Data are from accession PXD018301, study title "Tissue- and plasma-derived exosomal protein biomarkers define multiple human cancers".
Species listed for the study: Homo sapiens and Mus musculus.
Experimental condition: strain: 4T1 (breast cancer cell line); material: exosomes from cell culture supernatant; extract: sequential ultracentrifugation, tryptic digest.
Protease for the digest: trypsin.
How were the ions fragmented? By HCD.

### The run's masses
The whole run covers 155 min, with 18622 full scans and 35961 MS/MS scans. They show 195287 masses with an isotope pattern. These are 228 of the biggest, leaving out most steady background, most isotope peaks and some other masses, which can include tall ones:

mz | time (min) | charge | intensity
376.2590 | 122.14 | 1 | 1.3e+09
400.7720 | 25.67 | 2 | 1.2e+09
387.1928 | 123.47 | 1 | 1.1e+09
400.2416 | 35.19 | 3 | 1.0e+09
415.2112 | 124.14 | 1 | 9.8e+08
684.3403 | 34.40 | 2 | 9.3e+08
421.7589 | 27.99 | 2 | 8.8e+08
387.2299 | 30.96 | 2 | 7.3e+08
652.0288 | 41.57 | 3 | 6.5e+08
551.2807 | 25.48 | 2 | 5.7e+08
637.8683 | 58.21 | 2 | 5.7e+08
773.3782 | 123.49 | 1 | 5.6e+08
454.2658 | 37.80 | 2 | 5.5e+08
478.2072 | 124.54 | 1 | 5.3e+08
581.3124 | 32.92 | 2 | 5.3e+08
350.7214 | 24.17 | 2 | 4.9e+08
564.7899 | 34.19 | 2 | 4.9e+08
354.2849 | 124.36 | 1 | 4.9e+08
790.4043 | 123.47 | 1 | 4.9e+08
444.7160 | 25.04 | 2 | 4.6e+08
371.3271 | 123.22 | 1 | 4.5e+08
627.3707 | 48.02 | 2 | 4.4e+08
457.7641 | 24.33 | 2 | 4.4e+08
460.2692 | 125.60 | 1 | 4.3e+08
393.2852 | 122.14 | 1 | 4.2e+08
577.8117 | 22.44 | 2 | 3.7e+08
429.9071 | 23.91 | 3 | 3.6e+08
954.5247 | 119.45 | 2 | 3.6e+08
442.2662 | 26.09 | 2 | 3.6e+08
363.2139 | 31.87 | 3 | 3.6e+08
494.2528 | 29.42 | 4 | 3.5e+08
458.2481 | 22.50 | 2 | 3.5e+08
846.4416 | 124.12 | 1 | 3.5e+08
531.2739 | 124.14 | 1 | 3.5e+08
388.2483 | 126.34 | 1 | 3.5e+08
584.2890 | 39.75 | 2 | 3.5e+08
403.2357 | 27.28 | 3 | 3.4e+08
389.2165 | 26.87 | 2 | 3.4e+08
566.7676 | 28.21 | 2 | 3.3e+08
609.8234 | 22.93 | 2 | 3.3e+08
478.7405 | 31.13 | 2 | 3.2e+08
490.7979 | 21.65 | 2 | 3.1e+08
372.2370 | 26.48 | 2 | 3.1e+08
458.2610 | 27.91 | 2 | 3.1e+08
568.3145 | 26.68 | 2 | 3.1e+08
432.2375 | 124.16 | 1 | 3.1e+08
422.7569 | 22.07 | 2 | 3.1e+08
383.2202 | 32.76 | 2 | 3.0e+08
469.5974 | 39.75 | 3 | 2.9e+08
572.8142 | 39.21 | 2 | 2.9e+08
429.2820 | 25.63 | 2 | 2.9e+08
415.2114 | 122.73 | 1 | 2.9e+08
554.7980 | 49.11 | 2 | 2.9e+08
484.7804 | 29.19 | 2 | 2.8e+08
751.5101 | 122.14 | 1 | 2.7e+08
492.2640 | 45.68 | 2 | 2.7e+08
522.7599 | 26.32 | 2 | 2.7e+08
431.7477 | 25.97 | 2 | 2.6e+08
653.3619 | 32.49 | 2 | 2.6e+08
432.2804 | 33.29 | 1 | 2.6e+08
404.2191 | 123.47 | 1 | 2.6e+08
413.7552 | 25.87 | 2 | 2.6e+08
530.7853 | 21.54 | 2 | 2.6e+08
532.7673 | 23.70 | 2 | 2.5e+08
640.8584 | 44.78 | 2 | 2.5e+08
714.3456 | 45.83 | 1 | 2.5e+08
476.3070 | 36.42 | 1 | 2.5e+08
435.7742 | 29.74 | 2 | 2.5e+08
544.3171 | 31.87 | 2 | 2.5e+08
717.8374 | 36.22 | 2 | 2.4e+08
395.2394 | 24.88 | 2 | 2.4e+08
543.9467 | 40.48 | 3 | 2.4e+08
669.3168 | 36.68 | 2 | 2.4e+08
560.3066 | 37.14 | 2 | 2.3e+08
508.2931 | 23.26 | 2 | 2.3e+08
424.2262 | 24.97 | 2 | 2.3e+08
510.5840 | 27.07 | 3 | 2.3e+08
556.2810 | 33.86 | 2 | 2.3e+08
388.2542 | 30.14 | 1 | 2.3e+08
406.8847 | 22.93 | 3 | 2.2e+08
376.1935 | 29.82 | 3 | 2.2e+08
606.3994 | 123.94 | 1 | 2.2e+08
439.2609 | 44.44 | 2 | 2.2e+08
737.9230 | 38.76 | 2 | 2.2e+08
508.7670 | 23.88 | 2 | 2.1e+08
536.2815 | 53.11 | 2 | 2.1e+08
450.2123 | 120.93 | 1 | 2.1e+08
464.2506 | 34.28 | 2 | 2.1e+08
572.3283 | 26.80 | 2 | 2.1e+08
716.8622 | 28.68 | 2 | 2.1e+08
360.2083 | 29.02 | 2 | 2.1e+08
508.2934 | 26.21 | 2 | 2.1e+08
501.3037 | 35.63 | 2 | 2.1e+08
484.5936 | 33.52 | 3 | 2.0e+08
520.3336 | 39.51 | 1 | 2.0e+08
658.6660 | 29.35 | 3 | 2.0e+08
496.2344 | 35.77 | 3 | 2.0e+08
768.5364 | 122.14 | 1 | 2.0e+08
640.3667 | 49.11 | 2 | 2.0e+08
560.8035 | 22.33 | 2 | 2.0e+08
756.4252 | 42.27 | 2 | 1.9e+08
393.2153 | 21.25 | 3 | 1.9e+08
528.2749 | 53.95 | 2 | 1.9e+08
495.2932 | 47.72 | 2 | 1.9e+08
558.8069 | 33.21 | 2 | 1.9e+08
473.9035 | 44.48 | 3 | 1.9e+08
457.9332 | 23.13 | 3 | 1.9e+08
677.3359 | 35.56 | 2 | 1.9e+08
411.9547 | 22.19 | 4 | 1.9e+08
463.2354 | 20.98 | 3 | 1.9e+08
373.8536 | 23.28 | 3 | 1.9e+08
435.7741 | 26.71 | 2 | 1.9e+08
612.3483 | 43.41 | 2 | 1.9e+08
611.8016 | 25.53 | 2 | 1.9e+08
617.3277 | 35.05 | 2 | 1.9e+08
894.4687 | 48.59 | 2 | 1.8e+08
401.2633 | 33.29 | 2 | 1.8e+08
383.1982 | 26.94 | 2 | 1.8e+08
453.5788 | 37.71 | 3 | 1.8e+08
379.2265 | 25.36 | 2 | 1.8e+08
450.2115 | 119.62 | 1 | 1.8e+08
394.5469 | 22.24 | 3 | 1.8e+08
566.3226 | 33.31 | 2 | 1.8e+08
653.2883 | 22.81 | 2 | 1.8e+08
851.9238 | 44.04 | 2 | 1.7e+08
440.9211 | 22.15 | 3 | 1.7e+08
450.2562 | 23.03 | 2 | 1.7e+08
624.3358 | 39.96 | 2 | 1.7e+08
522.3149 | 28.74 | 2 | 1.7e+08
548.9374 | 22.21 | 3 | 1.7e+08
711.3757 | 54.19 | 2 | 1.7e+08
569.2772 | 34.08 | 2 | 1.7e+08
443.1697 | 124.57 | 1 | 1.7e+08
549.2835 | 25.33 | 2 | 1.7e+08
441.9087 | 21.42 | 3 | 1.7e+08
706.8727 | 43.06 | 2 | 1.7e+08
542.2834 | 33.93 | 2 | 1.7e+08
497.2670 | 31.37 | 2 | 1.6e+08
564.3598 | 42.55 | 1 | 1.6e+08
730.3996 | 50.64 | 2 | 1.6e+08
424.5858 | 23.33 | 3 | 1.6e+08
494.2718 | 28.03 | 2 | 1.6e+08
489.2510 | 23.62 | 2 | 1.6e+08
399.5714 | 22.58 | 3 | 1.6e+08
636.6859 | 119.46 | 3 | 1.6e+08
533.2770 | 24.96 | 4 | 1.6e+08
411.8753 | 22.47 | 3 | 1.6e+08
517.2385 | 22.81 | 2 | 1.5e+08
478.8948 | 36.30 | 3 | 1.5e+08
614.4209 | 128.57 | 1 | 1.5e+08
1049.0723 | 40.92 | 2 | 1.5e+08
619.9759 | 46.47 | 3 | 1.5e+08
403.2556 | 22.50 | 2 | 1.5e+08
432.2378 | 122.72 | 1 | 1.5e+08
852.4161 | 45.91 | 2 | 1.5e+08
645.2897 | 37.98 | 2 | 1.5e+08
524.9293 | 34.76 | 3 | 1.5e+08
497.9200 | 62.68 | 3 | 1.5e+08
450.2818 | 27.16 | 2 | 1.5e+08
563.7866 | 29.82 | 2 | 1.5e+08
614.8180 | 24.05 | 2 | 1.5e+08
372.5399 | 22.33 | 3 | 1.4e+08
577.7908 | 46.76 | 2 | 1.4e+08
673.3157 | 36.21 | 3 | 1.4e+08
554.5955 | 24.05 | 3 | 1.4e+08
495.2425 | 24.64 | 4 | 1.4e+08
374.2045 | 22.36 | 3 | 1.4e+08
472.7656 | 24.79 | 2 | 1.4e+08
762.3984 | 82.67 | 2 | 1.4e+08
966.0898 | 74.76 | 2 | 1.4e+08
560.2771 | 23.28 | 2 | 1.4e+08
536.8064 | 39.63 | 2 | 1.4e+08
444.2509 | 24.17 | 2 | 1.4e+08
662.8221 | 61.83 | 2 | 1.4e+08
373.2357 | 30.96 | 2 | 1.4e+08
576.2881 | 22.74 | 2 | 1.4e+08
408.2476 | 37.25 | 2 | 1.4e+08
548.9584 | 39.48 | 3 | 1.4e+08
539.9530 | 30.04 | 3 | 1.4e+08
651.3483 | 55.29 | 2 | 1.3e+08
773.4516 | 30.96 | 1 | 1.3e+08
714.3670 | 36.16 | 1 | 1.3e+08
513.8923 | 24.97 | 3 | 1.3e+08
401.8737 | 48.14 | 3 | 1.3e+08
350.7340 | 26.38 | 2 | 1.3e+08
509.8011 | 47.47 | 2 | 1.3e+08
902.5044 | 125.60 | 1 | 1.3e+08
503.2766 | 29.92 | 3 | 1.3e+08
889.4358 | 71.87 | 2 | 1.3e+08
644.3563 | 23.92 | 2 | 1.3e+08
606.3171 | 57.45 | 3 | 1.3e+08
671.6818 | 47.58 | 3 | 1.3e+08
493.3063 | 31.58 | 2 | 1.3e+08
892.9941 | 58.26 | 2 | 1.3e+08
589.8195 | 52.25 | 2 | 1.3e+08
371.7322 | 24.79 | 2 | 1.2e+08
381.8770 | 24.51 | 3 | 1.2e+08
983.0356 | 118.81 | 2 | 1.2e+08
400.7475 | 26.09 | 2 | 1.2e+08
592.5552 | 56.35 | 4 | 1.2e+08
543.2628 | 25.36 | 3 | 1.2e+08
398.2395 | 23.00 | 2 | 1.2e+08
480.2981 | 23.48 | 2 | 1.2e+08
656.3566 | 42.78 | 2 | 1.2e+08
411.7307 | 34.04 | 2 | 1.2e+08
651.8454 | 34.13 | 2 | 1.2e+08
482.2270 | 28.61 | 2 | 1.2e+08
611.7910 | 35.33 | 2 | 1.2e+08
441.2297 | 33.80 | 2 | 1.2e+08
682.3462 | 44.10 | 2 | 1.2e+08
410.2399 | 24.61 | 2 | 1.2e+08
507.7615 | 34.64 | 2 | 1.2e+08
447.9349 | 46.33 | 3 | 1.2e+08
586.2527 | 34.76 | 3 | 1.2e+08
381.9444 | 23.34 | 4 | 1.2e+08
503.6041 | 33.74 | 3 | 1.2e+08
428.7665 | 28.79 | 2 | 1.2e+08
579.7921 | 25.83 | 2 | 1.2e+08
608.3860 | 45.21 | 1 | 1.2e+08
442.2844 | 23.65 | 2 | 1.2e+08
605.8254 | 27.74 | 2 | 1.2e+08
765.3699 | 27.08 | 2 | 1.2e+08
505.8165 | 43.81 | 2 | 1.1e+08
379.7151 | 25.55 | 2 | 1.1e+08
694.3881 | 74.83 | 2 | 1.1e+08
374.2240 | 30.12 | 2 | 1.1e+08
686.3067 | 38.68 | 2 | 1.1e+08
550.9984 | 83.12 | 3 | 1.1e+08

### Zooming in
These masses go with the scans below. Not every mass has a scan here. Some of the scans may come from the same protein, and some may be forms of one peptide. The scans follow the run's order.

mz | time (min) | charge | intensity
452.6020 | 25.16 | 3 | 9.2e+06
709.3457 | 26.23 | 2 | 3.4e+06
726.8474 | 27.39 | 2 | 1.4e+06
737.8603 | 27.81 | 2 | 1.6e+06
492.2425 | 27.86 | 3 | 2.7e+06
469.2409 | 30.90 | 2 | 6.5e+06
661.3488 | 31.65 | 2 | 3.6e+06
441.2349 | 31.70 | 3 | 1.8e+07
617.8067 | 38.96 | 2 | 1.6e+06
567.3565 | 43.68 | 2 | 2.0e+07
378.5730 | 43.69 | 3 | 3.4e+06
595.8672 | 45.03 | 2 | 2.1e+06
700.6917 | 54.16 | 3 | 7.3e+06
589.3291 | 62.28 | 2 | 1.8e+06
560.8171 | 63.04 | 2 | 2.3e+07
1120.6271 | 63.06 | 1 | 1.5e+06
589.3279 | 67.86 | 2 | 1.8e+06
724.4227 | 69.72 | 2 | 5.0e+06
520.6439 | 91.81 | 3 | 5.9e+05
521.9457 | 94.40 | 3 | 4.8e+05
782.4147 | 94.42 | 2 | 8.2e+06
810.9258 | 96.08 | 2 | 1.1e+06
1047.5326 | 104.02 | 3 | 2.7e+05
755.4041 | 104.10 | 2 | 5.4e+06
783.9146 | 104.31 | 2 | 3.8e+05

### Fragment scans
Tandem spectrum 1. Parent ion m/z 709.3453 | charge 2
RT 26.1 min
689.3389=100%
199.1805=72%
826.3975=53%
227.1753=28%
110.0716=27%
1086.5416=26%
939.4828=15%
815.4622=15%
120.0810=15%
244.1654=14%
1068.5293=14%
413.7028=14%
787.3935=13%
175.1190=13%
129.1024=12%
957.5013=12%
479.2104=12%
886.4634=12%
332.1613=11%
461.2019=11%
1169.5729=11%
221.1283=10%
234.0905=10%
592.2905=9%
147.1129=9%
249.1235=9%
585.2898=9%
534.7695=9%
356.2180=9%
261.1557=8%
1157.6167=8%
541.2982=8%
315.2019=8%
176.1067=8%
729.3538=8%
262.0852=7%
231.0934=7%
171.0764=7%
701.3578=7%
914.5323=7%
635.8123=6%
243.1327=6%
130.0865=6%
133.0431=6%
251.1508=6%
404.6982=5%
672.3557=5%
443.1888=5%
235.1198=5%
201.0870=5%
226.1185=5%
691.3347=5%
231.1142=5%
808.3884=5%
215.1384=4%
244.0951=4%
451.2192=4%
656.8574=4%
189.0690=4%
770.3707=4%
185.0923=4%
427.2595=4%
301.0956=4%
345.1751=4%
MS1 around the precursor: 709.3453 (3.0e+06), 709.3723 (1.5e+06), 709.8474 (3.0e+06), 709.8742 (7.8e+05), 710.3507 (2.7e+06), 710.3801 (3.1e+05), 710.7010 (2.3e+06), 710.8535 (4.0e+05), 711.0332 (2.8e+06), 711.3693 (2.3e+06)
Best candidate: FTTEIHPSC[Carbamidomethyl]VAR
Chance of being right: 0.90
From: Ephrin type-A receptor 2 (Epha2, Q03145)
Fragment annotation:
  689.3389 y6+
  826.3975 b7+
  110.0716 immonium H
  939.4828 y8+
  120.0810 immonium F
  1068.5293 y9+
  413.7028 b7++
  175.1190 y1+
  479.2104 b4+
  332.1613 b3-H2O+
  461.2019 b4-H2O+
  1169.5729 y10+
  221.1283 a2+
  592.2905 b5+
  249.1235 b2+
  585.2898 y10++
  534.7695 y9++
  729.3538 b6+
  701.3578 a6+
  635.8123 y11++
  243.1327 int EI
  133.0431 immonium C(cam)
  251.1508 int IH
  404.6982 b7-H2O++
  235.1198 int HP
  231.1142 b2-H2O+
  808.3884 b7-H2O+
  215.1384 int EI-CO
  451.2192 a4+
  185.0923 int PS
  345.1751 y6++

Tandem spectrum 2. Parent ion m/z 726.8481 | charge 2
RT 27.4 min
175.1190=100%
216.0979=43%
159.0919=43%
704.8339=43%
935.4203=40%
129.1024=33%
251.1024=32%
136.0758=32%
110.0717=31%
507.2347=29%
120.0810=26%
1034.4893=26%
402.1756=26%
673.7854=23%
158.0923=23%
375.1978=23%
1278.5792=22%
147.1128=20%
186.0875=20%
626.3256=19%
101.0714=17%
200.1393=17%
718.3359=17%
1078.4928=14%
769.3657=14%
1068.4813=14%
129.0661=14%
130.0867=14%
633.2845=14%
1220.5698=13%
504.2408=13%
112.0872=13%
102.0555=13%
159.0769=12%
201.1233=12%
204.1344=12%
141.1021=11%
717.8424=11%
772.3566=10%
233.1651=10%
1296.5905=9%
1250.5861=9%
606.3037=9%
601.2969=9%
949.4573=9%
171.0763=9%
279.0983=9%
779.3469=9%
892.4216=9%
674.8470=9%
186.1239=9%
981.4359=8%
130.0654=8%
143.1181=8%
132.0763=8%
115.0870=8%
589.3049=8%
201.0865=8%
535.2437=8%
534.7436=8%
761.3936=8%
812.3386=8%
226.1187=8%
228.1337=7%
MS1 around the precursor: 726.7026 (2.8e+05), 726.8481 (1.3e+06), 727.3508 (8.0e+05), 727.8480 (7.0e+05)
Best candidate: TNWVYREEAER
Chance of being right: 0.99
From: Ephrin type-A receptor 2 (Epha2, Q03145)
Fragment annotation:
  175.1190 y1+
  216.0979 b2+
  159.0919 immonium W
  935.4203 y7-NH3+
  136.0758 immonium Y
  1034.4893 y8-NH3+
  402.1756 b3+
  158.0923 y1-NH3+
  375.1978 y3+
  1278.5792 b10+
  718.3359 p-NH3++
  1078.4928 b8+
  633.2845 y5+
  1220.5698 y9-NH3+
  504.2408 y4+
  112.0872 immonium R-NH3
  102.0555 immonium E
  717.8424 p-H2O++
  772.3566 y6-NH3+
  1250.5861 a10+
  949.4573 b7+
  201.0865 int EA

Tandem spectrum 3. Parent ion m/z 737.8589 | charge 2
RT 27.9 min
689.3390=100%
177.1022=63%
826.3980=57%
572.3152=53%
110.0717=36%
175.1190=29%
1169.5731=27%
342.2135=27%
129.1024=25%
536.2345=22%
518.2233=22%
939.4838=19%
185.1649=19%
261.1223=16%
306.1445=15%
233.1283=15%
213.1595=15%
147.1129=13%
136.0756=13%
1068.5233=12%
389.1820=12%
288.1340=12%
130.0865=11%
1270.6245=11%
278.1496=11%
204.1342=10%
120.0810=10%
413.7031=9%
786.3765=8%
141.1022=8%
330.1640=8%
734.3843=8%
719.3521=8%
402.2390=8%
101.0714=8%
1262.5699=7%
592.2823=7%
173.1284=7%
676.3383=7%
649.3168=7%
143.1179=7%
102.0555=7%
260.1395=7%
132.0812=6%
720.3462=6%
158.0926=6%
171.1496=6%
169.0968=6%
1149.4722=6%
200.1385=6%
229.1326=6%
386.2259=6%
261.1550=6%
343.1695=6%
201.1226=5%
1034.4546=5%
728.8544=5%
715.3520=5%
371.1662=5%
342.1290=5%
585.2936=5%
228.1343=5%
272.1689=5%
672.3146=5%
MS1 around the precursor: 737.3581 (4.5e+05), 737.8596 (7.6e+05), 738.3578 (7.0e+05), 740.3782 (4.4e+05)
Compared with scan 1, this peptide measures about 57.03 Da heavier. Recurring here: scan 1's y1+, y6+, y8+, y9+, y10+ and y10++. Shifted by that mass: that scan's b2+ to 306.1445, b4+ to 536.2345, b5+ to 649.3168, b6+ to 786.3765.
Best candidate: [Carbamidomethyl]-FTTEIHPSC[Carbamidomethyl]VAR
Chance of being right: 0.85
Close rivals: something else (0.15)
From: Ephrin type-A receptor 2 (Epha2, Q03145)
Fragment annotation:
  689.3390 y6+
  177.1022 a1+
  826.3980 y7+
  110.0717 immonium H
  175.1190 y1+
  1169.5731 y10+
  536.2345 b4+
  518.2233 b4-H2O+
  939.4838 y8+
  306.1445 b2+
  1068.5233 y9+
  389.1820 b3-H2O+
  288.1340 b2-H2O+
  1270.6245 y11+
  278.1496 a2+
  120.0810 immonium F
  413.7031 y7++
  786.3765 b6+
  592.2823 y5+
  649.3168 b5+
  102.0555 immonium E
  158.0926 y1-NH3+
  728.8544 p-H2O++
  585.2936 y10++
  672.3146 y6-NH3+

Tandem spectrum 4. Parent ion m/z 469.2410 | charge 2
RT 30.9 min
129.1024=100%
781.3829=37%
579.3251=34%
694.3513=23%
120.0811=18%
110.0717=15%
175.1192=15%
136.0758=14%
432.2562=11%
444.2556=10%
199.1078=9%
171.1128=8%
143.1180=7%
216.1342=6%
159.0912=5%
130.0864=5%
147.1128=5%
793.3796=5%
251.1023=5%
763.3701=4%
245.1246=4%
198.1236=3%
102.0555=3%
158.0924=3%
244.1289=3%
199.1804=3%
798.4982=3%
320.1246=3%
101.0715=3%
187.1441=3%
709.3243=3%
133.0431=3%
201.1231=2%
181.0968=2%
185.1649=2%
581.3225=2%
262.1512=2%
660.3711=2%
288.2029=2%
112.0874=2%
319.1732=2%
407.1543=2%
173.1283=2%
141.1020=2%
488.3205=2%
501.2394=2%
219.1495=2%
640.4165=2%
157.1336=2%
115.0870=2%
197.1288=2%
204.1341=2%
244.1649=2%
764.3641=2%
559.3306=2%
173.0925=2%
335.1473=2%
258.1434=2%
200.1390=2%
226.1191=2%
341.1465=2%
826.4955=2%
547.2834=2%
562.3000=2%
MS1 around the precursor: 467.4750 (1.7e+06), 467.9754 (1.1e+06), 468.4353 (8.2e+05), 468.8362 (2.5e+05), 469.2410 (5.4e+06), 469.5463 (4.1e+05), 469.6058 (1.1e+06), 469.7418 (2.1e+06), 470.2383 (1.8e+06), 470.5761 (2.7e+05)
Best candidate: [Carbamidomethyl]-VSDFGLSR
Chance of being right: 0.85
Close rivals: something else (0.15)
From: Ephrin type-A receptor 2 (Epha2, Q03145) (or a close relative)
Fragment annotation:
  129.1024 a1+
  781.3829 y7+
  579.3251 y5+
  694.3513 y6+
  120.0811 immonium F
  175.1192 y1+
  432.2562 y4+
  171.1128 int GL
  143.1180 int GL-CO
  216.1342 a2+
  245.1246 y2-NH3+
  158.0924 y1-NH3+
  244.1289 b2+
  320.1246 int DFG
  201.1231 int LS
  262.1512 y2+
  112.0874 immonium R-NH3
  407.1543 int SDFG
  173.1283 int LS-CO
  764.3641 y7-NH3+
  258.1434 int GLS
  226.1191 b2-H2O+
  341.1465 b3-H2O+
  562.3000 y5-NH3+

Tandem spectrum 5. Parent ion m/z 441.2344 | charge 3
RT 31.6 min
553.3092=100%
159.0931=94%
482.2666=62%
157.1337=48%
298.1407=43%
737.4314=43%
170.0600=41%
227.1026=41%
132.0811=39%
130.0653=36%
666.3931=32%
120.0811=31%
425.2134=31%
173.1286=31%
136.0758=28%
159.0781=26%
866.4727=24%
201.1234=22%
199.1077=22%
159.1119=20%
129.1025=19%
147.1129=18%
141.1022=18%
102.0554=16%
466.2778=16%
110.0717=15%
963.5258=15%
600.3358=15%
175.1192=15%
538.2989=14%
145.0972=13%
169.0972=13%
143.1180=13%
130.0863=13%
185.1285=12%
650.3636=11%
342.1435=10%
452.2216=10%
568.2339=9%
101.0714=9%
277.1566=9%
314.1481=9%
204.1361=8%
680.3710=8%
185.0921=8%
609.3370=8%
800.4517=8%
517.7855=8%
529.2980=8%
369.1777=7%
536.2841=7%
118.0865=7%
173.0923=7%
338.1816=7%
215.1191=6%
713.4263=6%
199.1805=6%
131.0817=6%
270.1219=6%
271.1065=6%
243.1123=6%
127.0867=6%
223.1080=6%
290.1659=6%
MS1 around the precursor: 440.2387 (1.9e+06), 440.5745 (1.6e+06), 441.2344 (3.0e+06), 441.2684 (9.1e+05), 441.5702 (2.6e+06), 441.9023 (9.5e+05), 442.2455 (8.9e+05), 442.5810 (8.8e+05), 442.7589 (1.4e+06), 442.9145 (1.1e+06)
Best candidate: WTAPEAISYRK
Chance of being right: 0.99
From: Ephrin type-A receptor 2 (Epha2, Q03145)
Fragment annotation:
  553.3092 y4+
  159.0931 immonium W
  482.2666 y8++
  298.1407 int APE
  737.4314 y6+
  666.3931 y5+
  136.0758 immonium Y
  866.4727 y7+
  129.1025 y1-H2O+
  147.1129 y1+
  102.0554 immonium E
  466.2778 y3+
  963.5258 y8+
  130.0863 y1-NH3+
  277.1566 y4++
  517.7855 y9++
  369.1777 int APEA
  536.2841 y4-NH3+
  270.1219 b2-H2O+

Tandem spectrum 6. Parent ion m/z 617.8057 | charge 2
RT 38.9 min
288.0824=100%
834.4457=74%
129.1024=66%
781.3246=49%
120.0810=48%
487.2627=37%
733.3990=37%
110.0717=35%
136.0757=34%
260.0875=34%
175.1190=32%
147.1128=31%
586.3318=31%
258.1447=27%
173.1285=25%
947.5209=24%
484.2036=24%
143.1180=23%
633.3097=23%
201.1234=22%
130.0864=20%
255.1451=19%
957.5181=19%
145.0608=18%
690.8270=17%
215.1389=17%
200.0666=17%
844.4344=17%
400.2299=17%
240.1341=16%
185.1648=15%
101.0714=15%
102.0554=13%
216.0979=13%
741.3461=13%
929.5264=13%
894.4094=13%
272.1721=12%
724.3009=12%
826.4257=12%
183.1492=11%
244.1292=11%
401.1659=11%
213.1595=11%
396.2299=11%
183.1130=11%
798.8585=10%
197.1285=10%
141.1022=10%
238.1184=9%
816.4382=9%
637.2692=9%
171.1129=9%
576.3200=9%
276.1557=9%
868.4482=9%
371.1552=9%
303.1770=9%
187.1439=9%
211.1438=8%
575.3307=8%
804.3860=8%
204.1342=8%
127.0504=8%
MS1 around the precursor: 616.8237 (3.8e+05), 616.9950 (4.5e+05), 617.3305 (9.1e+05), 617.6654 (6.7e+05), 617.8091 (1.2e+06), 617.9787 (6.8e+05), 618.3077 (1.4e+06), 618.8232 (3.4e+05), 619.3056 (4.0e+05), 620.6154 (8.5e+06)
Best candidate: [Carbamyl]-DEITFVSGAPR
Chance of being right: 0.85
Close rivals: something else (0.15)
From: Integrin alpha-6 (ITGA6, P23229, Homo sapiens)
Fragment annotation:
  288.0824 b2+
  834.4457 y8+
  120.0810 immonium F
  487.2627 y5+
  733.3990 y7+
  260.0875 a2+
  175.1190 y1+
  586.3318 y6+
  484.2036 b4-H2O+
  255.1451 y2-NH3+
  400.2299 y4+
  102.0554 immonium E
  216.0979 int SGA
  929.5264 y9-H2O+
  272.1721 y2+
  244.1292 int VSG
  401.1659 b3+
  816.4382 y8-H2O+

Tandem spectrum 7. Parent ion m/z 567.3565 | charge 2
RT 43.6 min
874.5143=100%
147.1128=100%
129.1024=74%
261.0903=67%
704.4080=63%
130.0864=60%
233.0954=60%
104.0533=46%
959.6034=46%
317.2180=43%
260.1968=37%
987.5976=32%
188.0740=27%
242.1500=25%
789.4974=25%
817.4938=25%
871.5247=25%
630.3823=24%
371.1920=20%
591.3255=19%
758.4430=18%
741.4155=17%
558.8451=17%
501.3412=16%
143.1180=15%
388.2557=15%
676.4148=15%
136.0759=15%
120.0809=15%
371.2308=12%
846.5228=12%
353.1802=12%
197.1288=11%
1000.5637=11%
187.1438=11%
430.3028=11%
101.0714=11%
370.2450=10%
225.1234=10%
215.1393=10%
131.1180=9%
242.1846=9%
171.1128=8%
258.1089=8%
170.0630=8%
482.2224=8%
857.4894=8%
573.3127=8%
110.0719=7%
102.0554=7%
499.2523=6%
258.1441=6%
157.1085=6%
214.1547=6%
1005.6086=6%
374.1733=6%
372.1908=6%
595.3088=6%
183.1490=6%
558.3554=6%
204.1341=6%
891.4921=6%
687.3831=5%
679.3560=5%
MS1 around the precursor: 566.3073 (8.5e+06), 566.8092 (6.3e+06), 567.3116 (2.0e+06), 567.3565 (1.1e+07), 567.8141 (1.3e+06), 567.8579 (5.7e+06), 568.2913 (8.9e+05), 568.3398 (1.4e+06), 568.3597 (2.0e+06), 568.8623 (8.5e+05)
Best candidate: RIAYSLLGLK
Chance of being right: 0.99
From: Ephrin type-A receptor 2 (Epha2, Q03145)
Fragment annotation:
  874.5143 b8+
  147.1128 y1+
  129.1024 y1-H2O+
  704.4080 b6+
  130.0864 y1-NH3+
  959.6034 a9+
  317.2180 y3+
  260.1968 y2+
  987.5976 b9+
  789.4974 a7+
  817.4938 b7+
  591.3255 b5+
  558.8451 p-NH3++
  143.1180 int LG-CO
  676.4148 a6+
  136.0759 immonium Y
  371.2308 int SLLG
  846.5228 a8+
  430.3028 y4+
  242.1846 y2-H2O+
  171.1128 int LG
  857.4894 b8-NH3+
  573.3127 b5-H2O+
  558.3554 p-H2O++
  687.3831 b6-NH3+
Another precursor seems to contribute: MELQEIQLK (2+), giving b2+ 261.0903, b3+ 374.1733, y3+ 388.2557, y4+ 501.3412, y5+ 630.3823, y6+ 758.4430, y7+ 871.5247, y8+ 1000.5637

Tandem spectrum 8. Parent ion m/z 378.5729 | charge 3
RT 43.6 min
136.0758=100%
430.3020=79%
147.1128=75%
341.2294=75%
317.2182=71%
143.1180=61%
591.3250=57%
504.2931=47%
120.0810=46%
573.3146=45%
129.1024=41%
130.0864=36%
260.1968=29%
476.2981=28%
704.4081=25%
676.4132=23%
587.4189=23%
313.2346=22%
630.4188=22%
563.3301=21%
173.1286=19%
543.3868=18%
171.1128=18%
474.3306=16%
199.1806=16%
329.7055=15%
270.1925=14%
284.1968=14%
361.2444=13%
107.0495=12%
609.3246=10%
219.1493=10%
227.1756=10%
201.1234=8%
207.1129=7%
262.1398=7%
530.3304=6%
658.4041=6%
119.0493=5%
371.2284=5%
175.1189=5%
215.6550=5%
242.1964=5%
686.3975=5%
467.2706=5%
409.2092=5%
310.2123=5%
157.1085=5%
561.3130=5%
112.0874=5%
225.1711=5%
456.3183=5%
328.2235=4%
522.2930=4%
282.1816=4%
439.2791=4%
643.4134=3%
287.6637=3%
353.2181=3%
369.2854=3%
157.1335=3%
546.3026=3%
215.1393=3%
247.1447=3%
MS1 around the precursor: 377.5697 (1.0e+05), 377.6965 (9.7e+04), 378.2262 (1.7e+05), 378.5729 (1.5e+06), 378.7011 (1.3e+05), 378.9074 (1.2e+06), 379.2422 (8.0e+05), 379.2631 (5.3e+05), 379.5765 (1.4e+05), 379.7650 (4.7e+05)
Same neutral mass as scan 7, in a different charge state and at about the same time. Shared peaks include that scan's b5+, b6+, y1+, y2+, y3+ and y4+.
Best candidate: RIAYSLLGLK
Chance of being right: 0.99
From: Ephrin type-A receptor 2 (Epha2, Q03145)
Fragment annotation:
  136.0758 immonium Y
  430.3020 y4+
  147.1128 y1+
  341.2294 b3+
  317.2182 y3+
  143.1180 int LG-CO
  591.3250 b5+
  504.2931 b4+
  573.3146 b5-H2O+
  129.1024 y1-H2O+
  130.0864 y1-NH3+
  260.1968 y2+
  476.2981 a4+
  704.4081 b6+
  676.4132 a6+
  313.2346 a3+
  630.4188 y6+
  563.3301 a5+
  173.1286 int SL-CO
  543.3868 y5+
  171.1128 int LG
  199.1806 int LL-CO
  270.1925 b2+
  284.1968 int LLG
  227.1756 int LL
  201.1234 int SL
  371.2284 int SLLG
  215.6550 y4++
  242.1964 a2+
  686.3975 b6-H2O+
  112.0874 immonium R-NH3

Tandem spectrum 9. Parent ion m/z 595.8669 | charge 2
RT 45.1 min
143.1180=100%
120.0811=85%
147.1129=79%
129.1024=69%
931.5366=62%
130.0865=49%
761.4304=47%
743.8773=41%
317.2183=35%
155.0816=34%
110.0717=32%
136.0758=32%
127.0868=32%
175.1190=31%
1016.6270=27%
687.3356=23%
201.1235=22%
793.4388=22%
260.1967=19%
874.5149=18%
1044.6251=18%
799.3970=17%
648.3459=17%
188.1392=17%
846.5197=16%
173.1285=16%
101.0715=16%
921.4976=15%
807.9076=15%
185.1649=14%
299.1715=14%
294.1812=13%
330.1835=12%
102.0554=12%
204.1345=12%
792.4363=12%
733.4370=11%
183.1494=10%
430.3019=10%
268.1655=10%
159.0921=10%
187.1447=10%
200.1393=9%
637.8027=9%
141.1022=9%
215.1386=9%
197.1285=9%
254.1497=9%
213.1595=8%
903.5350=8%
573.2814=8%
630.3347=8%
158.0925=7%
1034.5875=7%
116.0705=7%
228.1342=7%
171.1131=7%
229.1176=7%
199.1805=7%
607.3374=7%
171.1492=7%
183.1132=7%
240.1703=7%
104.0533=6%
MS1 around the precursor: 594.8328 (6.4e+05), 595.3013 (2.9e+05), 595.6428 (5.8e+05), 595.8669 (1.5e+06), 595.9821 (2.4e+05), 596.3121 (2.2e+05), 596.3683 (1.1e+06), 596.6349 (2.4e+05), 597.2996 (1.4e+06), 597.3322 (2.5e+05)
Against scan 7, the neutral mass is about 57.02 Da heavier. Recurring here: that scan's y1+, y2+, y3+ and y4+. Shifted by that mass: scan 7's b5+ to 648.3459, b6+ to 761.4304, b7+ to 874.5149, b8+ to 931.5366, b9+ to 1044.6251.
Best candidate: [Carbamidomethyl]-RIAYSLLGLK
Chance of being right: 0.55
Close rivals: something else (0.45)
From: Ephrin type-A receptor 2 (Epha2, Q03145), if the peptide is right
Fragment annotation:
  147.1129 y1+
  129.1024 y1-H2O+
  931.5366 b8+
  130.0865 y1-NH3+
  761.4304 b6+
  317.2183 y3+
  136.0758 immonium Y
  1016.6270 a9+
  260.1967 y2+
  874.5149 b7+
  1044.6251 b9+
  648.3459 b5+
  846.5197 a7+
  733.4370 a6+
  430.3019 y4+
  903.5350 a8+
  630.3347 b5-H2O+

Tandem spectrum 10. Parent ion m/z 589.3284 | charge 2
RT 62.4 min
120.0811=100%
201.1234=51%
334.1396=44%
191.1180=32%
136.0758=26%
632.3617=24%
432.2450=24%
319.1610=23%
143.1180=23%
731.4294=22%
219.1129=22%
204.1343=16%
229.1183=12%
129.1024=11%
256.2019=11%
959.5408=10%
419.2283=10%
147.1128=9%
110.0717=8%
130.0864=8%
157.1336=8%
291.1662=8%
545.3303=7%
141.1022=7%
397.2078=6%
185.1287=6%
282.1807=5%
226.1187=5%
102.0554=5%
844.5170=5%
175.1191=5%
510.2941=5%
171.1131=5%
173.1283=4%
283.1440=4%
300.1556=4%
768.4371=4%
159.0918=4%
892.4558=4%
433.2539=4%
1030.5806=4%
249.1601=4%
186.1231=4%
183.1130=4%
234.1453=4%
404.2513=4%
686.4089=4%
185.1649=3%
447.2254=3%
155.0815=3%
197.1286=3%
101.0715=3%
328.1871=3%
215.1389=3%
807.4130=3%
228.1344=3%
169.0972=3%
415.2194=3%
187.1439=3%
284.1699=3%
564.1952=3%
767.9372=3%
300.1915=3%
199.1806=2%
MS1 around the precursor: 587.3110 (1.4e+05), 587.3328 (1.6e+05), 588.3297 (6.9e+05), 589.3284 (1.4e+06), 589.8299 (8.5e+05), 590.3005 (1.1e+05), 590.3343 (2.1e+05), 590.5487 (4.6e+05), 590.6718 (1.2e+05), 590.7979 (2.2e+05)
Best candidate: FADIVSILD[Carbamidomethyl]K
Chance of being right: 0.75
Close rivals: something else (0.25)
From: Ephrin type-A receptor 2 (Epha2, Q03145), if the peptide is right
Fragment annotation:
  120.0811 immonium F
  201.1234 int SI
  334.1396 b3+
  191.1180 a2+
  632.3617 y5+
  432.2450 y3+
  319.1610 y2+
  731.4294 y6+
  219.1129 b2+
  229.1183 int DI
  129.1024 y1-H2O+
  959.5408 y8+
  419.2283 a4+
  147.1128 y1+
  130.0864 y1-NH3+
  545.3303 y4+
  282.1807 int IVS-H2O
  844.5170 y7+
  173.1283 int SI-CO
  300.1556 int ADI
  1030.5806 y9+
  183.1130 int SI-H2O
  447.2254 b4+
  328.1871 int DIV
  415.2194 y3-NH3+
  300.1915 int IVS

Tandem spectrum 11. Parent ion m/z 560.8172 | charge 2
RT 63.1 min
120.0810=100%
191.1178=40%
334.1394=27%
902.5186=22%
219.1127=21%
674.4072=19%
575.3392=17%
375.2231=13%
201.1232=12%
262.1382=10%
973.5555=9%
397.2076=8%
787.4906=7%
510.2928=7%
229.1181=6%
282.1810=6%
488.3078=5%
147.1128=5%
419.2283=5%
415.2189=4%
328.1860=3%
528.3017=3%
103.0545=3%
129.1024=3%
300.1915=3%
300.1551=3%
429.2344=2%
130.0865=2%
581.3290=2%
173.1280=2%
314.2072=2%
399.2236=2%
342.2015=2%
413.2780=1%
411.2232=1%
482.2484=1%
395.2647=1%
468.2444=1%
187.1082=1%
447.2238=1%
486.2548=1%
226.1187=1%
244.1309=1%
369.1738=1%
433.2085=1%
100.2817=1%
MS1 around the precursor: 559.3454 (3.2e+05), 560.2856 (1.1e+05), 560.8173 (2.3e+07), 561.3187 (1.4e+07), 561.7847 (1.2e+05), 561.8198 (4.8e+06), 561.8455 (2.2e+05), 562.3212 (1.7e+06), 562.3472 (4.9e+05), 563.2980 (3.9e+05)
Best candidate: FADIVSILDK
Chance of being right: 0.99
From: Ephrin type-A receptor 2 (Epha2, Q03145)
Fragment annotation:
  120.0810 immonium F
  191.1178 a2+
  334.1394 b3+
  902.5186 y8+
  219.1127 b2+
  674.4072 y6+
  575.3392 y5+
  375.2231 y3+
  201.1232 int SI
  262.1382 y2+
  973.5555 y9+
  787.4906 y7+
  229.1181 int DI
  282.1810 int IVS-H2O
  488.3078 y4+
  147.1128 y1+
  419.2283 a4+
  415.2189 int DIVS
  328.1860 int DIV
  129.1024 y1-H2O+
  300.1915 int IVS
  300.1551 int ADI
  429.2344 int SILD
  130.0865 y1-NH3+
  173.1280 int SI-CO
  314.2072 int SIL
  399.2236 int ADIV
  342.2015 int ILD
  413.2780 int IVSI
  187.1082 int VS
  447.2238 b4+
  244.1309 y2-H2O+

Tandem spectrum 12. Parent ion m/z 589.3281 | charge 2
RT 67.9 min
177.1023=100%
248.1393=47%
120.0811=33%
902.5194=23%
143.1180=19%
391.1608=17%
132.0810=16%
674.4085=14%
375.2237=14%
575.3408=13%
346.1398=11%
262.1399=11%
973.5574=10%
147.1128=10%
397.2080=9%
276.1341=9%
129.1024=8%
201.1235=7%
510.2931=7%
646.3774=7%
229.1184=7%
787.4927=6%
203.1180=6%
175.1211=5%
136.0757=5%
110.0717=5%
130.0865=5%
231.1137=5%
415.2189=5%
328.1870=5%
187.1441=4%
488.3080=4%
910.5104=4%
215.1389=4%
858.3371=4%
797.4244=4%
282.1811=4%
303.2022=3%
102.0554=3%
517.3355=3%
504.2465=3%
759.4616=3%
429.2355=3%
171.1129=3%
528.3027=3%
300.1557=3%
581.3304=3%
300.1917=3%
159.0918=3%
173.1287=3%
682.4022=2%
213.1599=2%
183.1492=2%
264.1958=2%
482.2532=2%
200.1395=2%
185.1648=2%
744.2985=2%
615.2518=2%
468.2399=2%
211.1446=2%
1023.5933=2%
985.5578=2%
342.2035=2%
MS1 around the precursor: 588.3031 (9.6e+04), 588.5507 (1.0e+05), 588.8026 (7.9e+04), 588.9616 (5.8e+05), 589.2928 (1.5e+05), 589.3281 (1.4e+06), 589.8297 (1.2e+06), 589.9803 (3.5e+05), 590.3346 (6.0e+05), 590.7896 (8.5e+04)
Against scan 11, the neutral mass is about 57.02 Da heavier. The peaks in common include that scan's y2+, y3+, y4+, y5+, y6+, y7+, y8+ and y9+. Moved by the same mass: scan 11's b2+ to 276.1341, b3+ to 391.1608, b4+ to 504.2465.
Best candidate: [Carbamidomethyl]-FADIVSILDK
Chance of being right: 0.85
Close rivals: something else (0.15)
From: Ephrin type-A receptor 2 (Epha2, Q03145)
Fragment annotation:
  177.1023 a1+
  248.1393 a2+
  120.0811 immonium F
  902.5194 y8+
  391.1608 b3+
  674.4085 y6+
  375.2237 y3+
  575.3408 y5+
  262.1399 y2+
  973.5574 y9+
  147.1128 y1+
  276.1341 b2+
  129.1024 y1-H2O+
  201.1235 int SI
  229.1184 int DI
  787.4927 y7+
  130.0865 y1-NH3+
  415.2189 int DIVS
  328.1870 int DIV
  488.3080 y4+
  282.1811 int IVS-H2O
  504.2465 b4+
  429.2355 int SILD
  300.1557 int ADI
  300.1917 int IVS
  173.1287 int SI-CO
  213.1599 int IV
  185.1648 int IV-CO
  342.2035 int ILD

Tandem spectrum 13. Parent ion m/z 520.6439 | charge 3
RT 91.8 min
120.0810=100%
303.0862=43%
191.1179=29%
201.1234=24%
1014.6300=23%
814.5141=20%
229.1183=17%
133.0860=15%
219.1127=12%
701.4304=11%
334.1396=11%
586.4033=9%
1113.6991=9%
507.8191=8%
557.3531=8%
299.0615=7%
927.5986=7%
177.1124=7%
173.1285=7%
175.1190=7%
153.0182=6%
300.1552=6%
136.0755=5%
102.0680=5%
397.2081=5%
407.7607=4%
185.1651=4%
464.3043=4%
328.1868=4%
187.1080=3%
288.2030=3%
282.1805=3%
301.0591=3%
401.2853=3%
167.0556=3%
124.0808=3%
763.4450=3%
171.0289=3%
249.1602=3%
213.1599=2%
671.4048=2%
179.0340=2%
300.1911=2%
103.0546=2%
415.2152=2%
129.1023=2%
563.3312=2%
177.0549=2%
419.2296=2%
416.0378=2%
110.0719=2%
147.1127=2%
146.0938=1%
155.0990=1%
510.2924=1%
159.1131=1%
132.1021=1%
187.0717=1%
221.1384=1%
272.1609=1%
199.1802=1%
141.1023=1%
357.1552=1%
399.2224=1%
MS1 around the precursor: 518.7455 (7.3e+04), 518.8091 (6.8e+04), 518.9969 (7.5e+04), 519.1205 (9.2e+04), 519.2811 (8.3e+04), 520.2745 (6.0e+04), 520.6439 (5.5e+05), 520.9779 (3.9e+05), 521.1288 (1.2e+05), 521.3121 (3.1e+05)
Compared with scan 11, this peptide measures about 439.29 Da heavier. The peaks in common include scan 11's b2+ and b3+. Shifted by that mass: that scan's y1+ to 586.4033 (y4+ here), y2+ to 701.4304 (y5+ here), y3+ to 814.5141 (y6+ here), y4+ to 927.5986 (y7+ here), y5+ to 1014.6300 (y8+ here).
Best candidate: FADIVSILDK[Carbamidomethyl]LIR
Chance of being right: 0.90
From: Ephrin type-A receptor 2 (Epha2, Q03145)
Fragment annotation:
  120.0810 immonium F
  191.1179 a2+
  201.1234 int SI
  1014.6300 y8+
  814.5141 y6+
  229.1183 int DI
  219.1127 b2+
  701.4304 y5+
  334.1396 b3+
  586.4033 y4+
  1113.6991 y9+
  507.8191 y8++
  557.3531 y9++
  927.5986 y7+
  173.1285 int SI-CO
  175.1190 y1+
  300.1552 int ADI
  407.7607 y6++
  185.1651 int IV-CO
  464.3043 y7++
  328.1868 int DIV
  187.1080 int VS
  288.2030 y2+
  282.1805 int IVS-H2O
  401.2853 y3+
  213.1599 int IV
  671.4048 y11++
  300.1911 int IVS
  415.2152 int DIVS
  159.1131 int VS-CO
  187.0717 int AD
  399.2224 int ADIV

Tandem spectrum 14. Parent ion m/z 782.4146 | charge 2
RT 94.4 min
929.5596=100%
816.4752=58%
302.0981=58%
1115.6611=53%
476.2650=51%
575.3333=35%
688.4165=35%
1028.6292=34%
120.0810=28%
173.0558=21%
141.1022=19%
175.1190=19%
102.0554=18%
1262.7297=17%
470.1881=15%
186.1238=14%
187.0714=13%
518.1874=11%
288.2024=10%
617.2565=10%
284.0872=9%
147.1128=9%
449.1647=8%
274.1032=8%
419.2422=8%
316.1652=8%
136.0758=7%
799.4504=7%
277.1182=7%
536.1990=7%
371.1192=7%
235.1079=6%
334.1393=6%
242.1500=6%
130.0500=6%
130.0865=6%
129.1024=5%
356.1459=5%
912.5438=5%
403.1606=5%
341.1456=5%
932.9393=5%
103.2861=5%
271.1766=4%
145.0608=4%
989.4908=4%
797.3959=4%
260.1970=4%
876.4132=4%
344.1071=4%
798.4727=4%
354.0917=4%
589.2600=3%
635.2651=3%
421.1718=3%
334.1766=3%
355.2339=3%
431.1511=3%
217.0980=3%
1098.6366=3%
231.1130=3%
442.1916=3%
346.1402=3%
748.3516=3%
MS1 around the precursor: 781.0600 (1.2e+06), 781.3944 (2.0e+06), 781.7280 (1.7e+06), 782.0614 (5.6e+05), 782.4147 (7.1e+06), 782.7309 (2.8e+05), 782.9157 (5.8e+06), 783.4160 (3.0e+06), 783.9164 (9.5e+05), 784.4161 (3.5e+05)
Best candidate: DGEFSVLQLVGMLR
Chance of being right: 0.99
From: Ephrin type-A receptor 2 (Epha2, Q03145)
Fragment annotation:
  929.5596 y8+
  816.4752 y7+
  302.0981 b3+
  1115.6611 y10+
  476.2650 y4+
  575.3333 y5+
  688.4165 y6+
  1028.6292 y9+
  120.0810 immonium F
  173.0558 b2+
  175.1190 y1+
  102.0554 immonium E
  1262.7297 y11+
  187.0714 int GE
  518.1874 b5-H2O+
  288.2024 y2+
  617.2565 b6-H2O+
  284.0872 b3-H2O+
  449.1647 b4+
  274.1032 a3+
  419.2422 y3+
  316.1652 int FSV-H2O
  799.4504 y7-NH3+
  277.1182 int EF
  536.1990 b5+
  235.1079 int FS
  334.1393 int GEF
  242.1500 int LQ
  271.1766 y2-NH3+
  145.0608 a2+
  989.4908 b9+
  876.4132 b8+
  635.2651 b6+
  421.1718 a4+
  334.1766 int FSV
  355.2339 int LQL
  217.0980 int FS-H2O
  1098.6366 y10-NH3+
  748.3516 b7+

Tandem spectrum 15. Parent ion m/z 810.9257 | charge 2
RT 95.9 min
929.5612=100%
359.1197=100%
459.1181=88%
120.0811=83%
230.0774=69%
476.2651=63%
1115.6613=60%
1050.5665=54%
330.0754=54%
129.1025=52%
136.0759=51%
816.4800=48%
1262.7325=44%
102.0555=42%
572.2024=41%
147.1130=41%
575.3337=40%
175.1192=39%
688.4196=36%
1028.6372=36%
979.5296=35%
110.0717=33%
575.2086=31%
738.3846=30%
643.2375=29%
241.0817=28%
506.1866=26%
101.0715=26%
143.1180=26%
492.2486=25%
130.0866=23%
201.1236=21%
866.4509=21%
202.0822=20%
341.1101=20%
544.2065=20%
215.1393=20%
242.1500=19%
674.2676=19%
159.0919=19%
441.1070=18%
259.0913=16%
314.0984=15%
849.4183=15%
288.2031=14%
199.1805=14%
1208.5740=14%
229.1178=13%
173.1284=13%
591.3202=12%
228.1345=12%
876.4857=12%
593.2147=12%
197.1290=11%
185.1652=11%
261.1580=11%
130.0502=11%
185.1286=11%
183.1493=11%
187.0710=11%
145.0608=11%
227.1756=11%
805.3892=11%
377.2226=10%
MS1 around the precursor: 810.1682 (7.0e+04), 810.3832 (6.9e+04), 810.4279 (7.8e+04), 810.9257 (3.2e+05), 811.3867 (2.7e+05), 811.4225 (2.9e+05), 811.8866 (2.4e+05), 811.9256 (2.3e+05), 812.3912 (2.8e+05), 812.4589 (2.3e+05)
Relative to scan 14, this peptide measures about 57.02 Da heavier. Shared peaks include scan 14's y4+, y5+, y6+, y7+, y8+, y9+, y10+ and y11+. Shifted by that mass: that scan's b2+ to 230.0774, b3+ to 359.1197, b4+ to 506.1866, b5+ to 593.2147.
Best candidate: [Carbamidomethyl]-DGEFSVLQLVGMLR
Chance of being right: 0.55
Close rivals: D[Carbamidomethyl]GEFSVLQLVGMLR (0.15); something else (0.30)
From: Ephrin type-A receptor 2 (Epha2, Q03145), if the peptide is right
Fragment annotation (first sequence):
  929.5612 y8+
  359.1197 b3+
  120.0811 immonium F
  230.0774 b2+
  476.2651 y4+
  1115.6613 y10+
  816.4800 y7+
  1262.7325 y11+
  102.0555 immonium E
  575.3337 y5+
  175.1192 y1+
  688.4196 y6+
  1028.6372 y9+
  575.2086 b5-H2O+
  506.1866 b4+
  101.0715 immonium Q
  202.0822 a2+
  341.1101 b3-H2O+
  242.1500 int LQ
  288.2031 y2+
  593.2147 b5+
  187.0710 int GE
  145.0608 a1+

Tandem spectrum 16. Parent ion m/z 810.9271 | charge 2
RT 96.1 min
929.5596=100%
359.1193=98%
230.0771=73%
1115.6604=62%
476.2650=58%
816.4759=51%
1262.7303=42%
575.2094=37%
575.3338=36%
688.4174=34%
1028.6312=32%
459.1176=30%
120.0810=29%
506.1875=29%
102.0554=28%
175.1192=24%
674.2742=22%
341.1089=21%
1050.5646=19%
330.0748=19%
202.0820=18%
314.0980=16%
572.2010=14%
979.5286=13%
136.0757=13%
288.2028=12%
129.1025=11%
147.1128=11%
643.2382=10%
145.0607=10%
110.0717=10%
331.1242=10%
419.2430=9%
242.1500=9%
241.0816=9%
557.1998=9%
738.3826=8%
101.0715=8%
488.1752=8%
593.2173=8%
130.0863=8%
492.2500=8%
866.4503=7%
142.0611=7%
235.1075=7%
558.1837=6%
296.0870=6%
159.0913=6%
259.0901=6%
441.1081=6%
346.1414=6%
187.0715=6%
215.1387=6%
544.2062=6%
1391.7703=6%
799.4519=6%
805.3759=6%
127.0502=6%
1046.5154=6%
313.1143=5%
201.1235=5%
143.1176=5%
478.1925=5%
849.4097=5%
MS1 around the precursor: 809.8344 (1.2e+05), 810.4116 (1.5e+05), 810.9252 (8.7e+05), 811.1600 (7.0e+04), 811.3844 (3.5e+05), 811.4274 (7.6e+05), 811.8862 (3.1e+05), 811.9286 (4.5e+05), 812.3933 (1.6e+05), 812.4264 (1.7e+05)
Against scan 14, the neutral mass is about 57.03 Da heavier. Shared peaks include scan 14's y4+, y5+, y6+, y7+, y8+, y9+, y10+ and y11+. Moved by the same mass: scan 14's b2+ to 230.0771, b3+ to 359.1193, b4+ to 506.1875, b5+ to 593.2173, b7+ to 805.3759.
Best candidate: [Carbamidomethyl]-DGEFSVLQLVGMLR
Chance of being right: 0.60
Close rivals: D[Carbamidomethyl]GEFSVLQLVGMLR (0.10); something else (0.30)
From: Ephrin type-A receptor 2 (Epha2, Q03145), if the peptide is right
Fragment annotation (first sequence):
  929.5596 y8+
  359.1193 b3+
  230.0771 b2+
  1115.6604 y10+
  476.2650 y4+
  816.4759 y7+
  1262.7303 y11+
  575.2094 b5-H2O+
  575.3338 y5+
  688.4174 y6+
  1028.6312 y9+
  120.0810 immonium F
  506.1875 b4+
  102.0554 immonium E
  175.1192 y1+
  674.2742 b6-H2O+
  341.1089 b3-H2O+
  202.0820 a2+
  288.2028 y2+
  145.0607 a1+
  331.1242 a3+
  419.2430 y3+
  242.1500 int LQ
  101.0715 immonium Q
  488.1752 b4-H2O+
  593.2173 b5+
  235.1075 int FS
  187.0715 int GE
  1391.7703 y12+
  799.4519 y7-NH3+
  805.3759 b7+
  1046.5154 b9+
  478.1925 a4+

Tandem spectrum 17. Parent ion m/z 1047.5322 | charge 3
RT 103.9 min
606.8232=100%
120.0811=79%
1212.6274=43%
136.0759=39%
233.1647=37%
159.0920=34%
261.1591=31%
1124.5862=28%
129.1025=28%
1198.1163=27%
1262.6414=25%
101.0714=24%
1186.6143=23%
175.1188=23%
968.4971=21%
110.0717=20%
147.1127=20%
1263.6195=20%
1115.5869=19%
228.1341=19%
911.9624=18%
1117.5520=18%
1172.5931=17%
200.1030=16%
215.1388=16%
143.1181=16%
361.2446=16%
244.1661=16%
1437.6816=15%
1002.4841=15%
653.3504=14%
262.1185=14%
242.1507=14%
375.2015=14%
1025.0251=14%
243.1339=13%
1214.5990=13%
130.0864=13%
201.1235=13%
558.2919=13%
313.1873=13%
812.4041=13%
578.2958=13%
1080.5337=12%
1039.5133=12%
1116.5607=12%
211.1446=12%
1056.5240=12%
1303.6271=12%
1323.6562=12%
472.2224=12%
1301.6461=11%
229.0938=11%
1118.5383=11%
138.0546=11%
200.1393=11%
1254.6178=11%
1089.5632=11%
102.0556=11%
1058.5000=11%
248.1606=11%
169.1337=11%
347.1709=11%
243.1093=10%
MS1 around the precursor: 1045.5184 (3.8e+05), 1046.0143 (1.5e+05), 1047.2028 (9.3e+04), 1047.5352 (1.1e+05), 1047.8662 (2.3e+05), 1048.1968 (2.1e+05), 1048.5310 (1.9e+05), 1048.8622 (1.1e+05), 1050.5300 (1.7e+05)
Best candidate: IFNNQEFAQLLAQSVNHGFETVYELTK
Chance of being right: 0.99
From: Mothers against decapentaplegic homolog 1 (Smad1, P70340)
Fragment annotation:
  120.0811 immonium F
  136.0759 immonium Y
  233.1647 a2+
  261.1591 b2+
  1124.5862 y20++
  129.1025 y1-H2O+
  1198.1163 y21++
  1262.6414 y22++
  101.0714 immonium Q
  968.4971 y17++
  110.0717 immonium H
  147.1127 y1+
  1115.5869 y20-H2O++
  911.9624 y16++
  200.1030 int AQ
  215.1388 int LT
  361.2446 y3+
  653.3504 y5+
  262.1185 int FN
  242.1507 int QL
  375.2015 b3+
  1025.0251 y18++
  243.1339 int EL
  130.0864 y1-NH3+
  201.1235 int TV
  313.1873 int AQL
  812.4041 y14++
  1323.6562 y11+
  472.2224 b4-NH3+
  1301.6461 b11-NH3+
  229.0938 int NN
  102.0556 immonium E
  248.1606 y2+
  347.1709 int FAQ
  243.1093 int NQ

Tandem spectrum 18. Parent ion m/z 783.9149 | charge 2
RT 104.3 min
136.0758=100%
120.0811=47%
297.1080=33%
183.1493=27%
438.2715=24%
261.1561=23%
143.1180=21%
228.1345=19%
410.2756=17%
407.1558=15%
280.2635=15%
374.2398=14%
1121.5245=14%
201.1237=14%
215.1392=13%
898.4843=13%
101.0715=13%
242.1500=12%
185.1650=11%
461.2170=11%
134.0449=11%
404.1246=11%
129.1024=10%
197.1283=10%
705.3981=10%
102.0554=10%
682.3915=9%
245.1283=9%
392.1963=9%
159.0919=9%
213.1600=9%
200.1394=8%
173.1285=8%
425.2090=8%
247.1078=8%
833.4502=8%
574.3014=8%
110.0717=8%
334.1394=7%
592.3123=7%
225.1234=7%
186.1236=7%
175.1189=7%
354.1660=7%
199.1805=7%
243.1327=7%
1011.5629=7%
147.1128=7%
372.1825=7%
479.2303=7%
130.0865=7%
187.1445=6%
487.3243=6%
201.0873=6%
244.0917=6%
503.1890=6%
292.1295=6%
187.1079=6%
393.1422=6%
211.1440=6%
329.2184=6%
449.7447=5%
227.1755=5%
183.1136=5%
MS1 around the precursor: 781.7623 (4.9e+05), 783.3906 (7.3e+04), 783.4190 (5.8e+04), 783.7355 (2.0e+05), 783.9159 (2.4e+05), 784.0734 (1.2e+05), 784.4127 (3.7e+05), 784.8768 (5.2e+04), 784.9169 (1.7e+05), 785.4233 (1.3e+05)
Best candidate: [Carbamidomethyl]-LGPIPFFSLLQYD
Chance of being right: 0.40
Close rivals: something else (0.60)
From: Adenine phosphoribosyltransferase (Aprt, P08030), if the peptide is right
Fragment annotation:
  136.0758 immonium Y
  120.0811 immonium F
  297.1080 y2+
  438.2715 b4+
  143.1180 a1+
  228.1345 b2+
  410.2756 a4+
  407.1558 y3-H2O+
  898.4843 b8-H2O+
  101.0715 immonium Q
  134.0449 y1+
  705.3981 int PFFSLL
  682.3915 b6+
  392.1963 int PFF
  200.1394 a2+
  592.3123 int PFFSL
  1011.5629 b9-H2O+
  479.2303 int PFFS

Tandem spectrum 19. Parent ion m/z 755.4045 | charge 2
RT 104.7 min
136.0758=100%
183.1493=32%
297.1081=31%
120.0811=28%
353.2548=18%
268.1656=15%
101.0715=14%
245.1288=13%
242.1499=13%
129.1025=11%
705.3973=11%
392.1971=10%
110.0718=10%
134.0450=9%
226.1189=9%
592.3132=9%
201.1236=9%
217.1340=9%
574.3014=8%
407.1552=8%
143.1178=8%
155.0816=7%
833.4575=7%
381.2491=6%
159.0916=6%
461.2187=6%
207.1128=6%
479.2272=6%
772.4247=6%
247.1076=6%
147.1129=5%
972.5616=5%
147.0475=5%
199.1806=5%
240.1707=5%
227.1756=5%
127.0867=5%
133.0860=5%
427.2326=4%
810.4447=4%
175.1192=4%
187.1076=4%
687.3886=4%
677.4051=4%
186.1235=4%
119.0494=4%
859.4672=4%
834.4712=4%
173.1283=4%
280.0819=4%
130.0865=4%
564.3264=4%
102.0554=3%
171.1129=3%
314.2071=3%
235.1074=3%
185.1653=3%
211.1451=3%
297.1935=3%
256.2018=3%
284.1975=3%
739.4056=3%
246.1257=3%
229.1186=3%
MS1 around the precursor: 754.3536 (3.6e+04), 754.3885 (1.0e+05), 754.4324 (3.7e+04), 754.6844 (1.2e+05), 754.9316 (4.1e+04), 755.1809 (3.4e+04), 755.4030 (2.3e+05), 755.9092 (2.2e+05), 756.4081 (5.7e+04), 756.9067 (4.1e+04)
Best candidate: LGPIPFFSLLQYD
Chance of being right: 0.99
From: Adenine phosphoribosyltransferase (Aprt, P08030)
Fragment annotation:
  136.0758 immonium Y
  183.1493 int PI-CO
  297.1081 y2+
  120.0811 immonium F
  353.2548 a4+
  268.1656 b3+
  101.0715 immonium Q
  245.1288 int PF
  242.1499 int LQ
  705.3973 int PFFSLL
  392.1971 int PFF
  134.0450 y1+
  592.3132 int PFFSL
  201.1236 int SL
  217.1340 int PF-CO
  407.1552 y3-H2O+
  143.1178 a2+
  155.0816 int GP
  381.2491 b4+
  207.1128 int FS-CO
  479.2272 int PFFS
  972.5616 b9+
  199.1806 int LL-CO
  240.1707 a3+
  227.1756 int LL
  127.0867 int GP-CO
  859.4672 b8+
  173.1283 int SL-CO
  171.1129 b2+
  314.2071 int SLL
  235.1074 int FS
  211.1451 int PI

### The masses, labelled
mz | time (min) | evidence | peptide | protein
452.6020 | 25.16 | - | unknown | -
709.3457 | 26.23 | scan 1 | FTTEIHPSC[Carbamidomethyl]VAR | Epha2
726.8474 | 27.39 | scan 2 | TNWVYREEAER | Epha2
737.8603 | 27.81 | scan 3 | [Carbamidomethyl]-FTTEIHPSC[Carbamidomethyl]VAR | Epha2
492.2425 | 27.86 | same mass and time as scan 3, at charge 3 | [Carbamidomethyl]-FTTEIHPSC[Carbamidomethyl]VAR | Epha2
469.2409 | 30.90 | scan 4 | [Carbamidomethyl]-VSDFGLSR | Epha2 (or a close relative)
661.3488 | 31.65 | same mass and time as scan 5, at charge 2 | WTAPEAISYRK | Epha2
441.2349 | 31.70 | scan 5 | WTAPEAISYRK | Epha2
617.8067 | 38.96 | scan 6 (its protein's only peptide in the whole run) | [Carbamyl]-DEITFVSGAPR | ITGA6 (rests on one peptide)
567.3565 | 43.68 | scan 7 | RIAYSLLGLK | Epha2
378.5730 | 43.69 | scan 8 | RIAYSLLGLK | Epha2
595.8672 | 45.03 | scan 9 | [Carbamidomethyl]-RIAYSLLGLK (uncertain) | Epha2, if the peptide is right
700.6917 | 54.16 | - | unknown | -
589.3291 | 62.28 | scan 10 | FADIVSILD[Carbamidomethyl]K (uncertain) | Epha2, if the peptide is right
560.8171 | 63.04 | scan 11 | FADIVSILDK | Epha2
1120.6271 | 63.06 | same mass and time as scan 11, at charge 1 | FADIVSILDK | Epha2
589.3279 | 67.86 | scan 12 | [Carbamidomethyl]-FADIVSILDK | Epha2
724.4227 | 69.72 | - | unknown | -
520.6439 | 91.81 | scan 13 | FADIVSILDK[Carbamidomethyl]LIR | Epha2
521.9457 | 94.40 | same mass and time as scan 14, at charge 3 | DGEFSVLQLVGMLR | Epha2
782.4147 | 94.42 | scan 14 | DGEFSVLQLVGMLR | Epha2
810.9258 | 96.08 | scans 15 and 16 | [Carbamidomethyl]-DGEFSVLQLVGMLR (uncertain) | Epha2, if the peptide is right
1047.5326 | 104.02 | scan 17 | IFNNQEFAQLLAQSVNHGFETVYELTK | Smad1
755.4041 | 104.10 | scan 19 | LGPIPFFSLLQYD | Aprt
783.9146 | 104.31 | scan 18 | [Carbamidomethyl]-LGPIPFFSLLQYD (only a guess) | Aprt, if the peptide is right

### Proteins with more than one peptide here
- Scans 1, 2, 3, 4, 5, 7, 8, 11, 12, 13 and 14: 8 peptides of Ephrin type-A receptor 2 (Epha2, Q03145). These scans cover residues 82-92, 605-616, 709-722, 756-763, 784-794, 865-877 and 958-967 of its 977 residues. 1 of the peptides could also come from a close relative. Scans 9, 10, 15 and 16 may belong here too.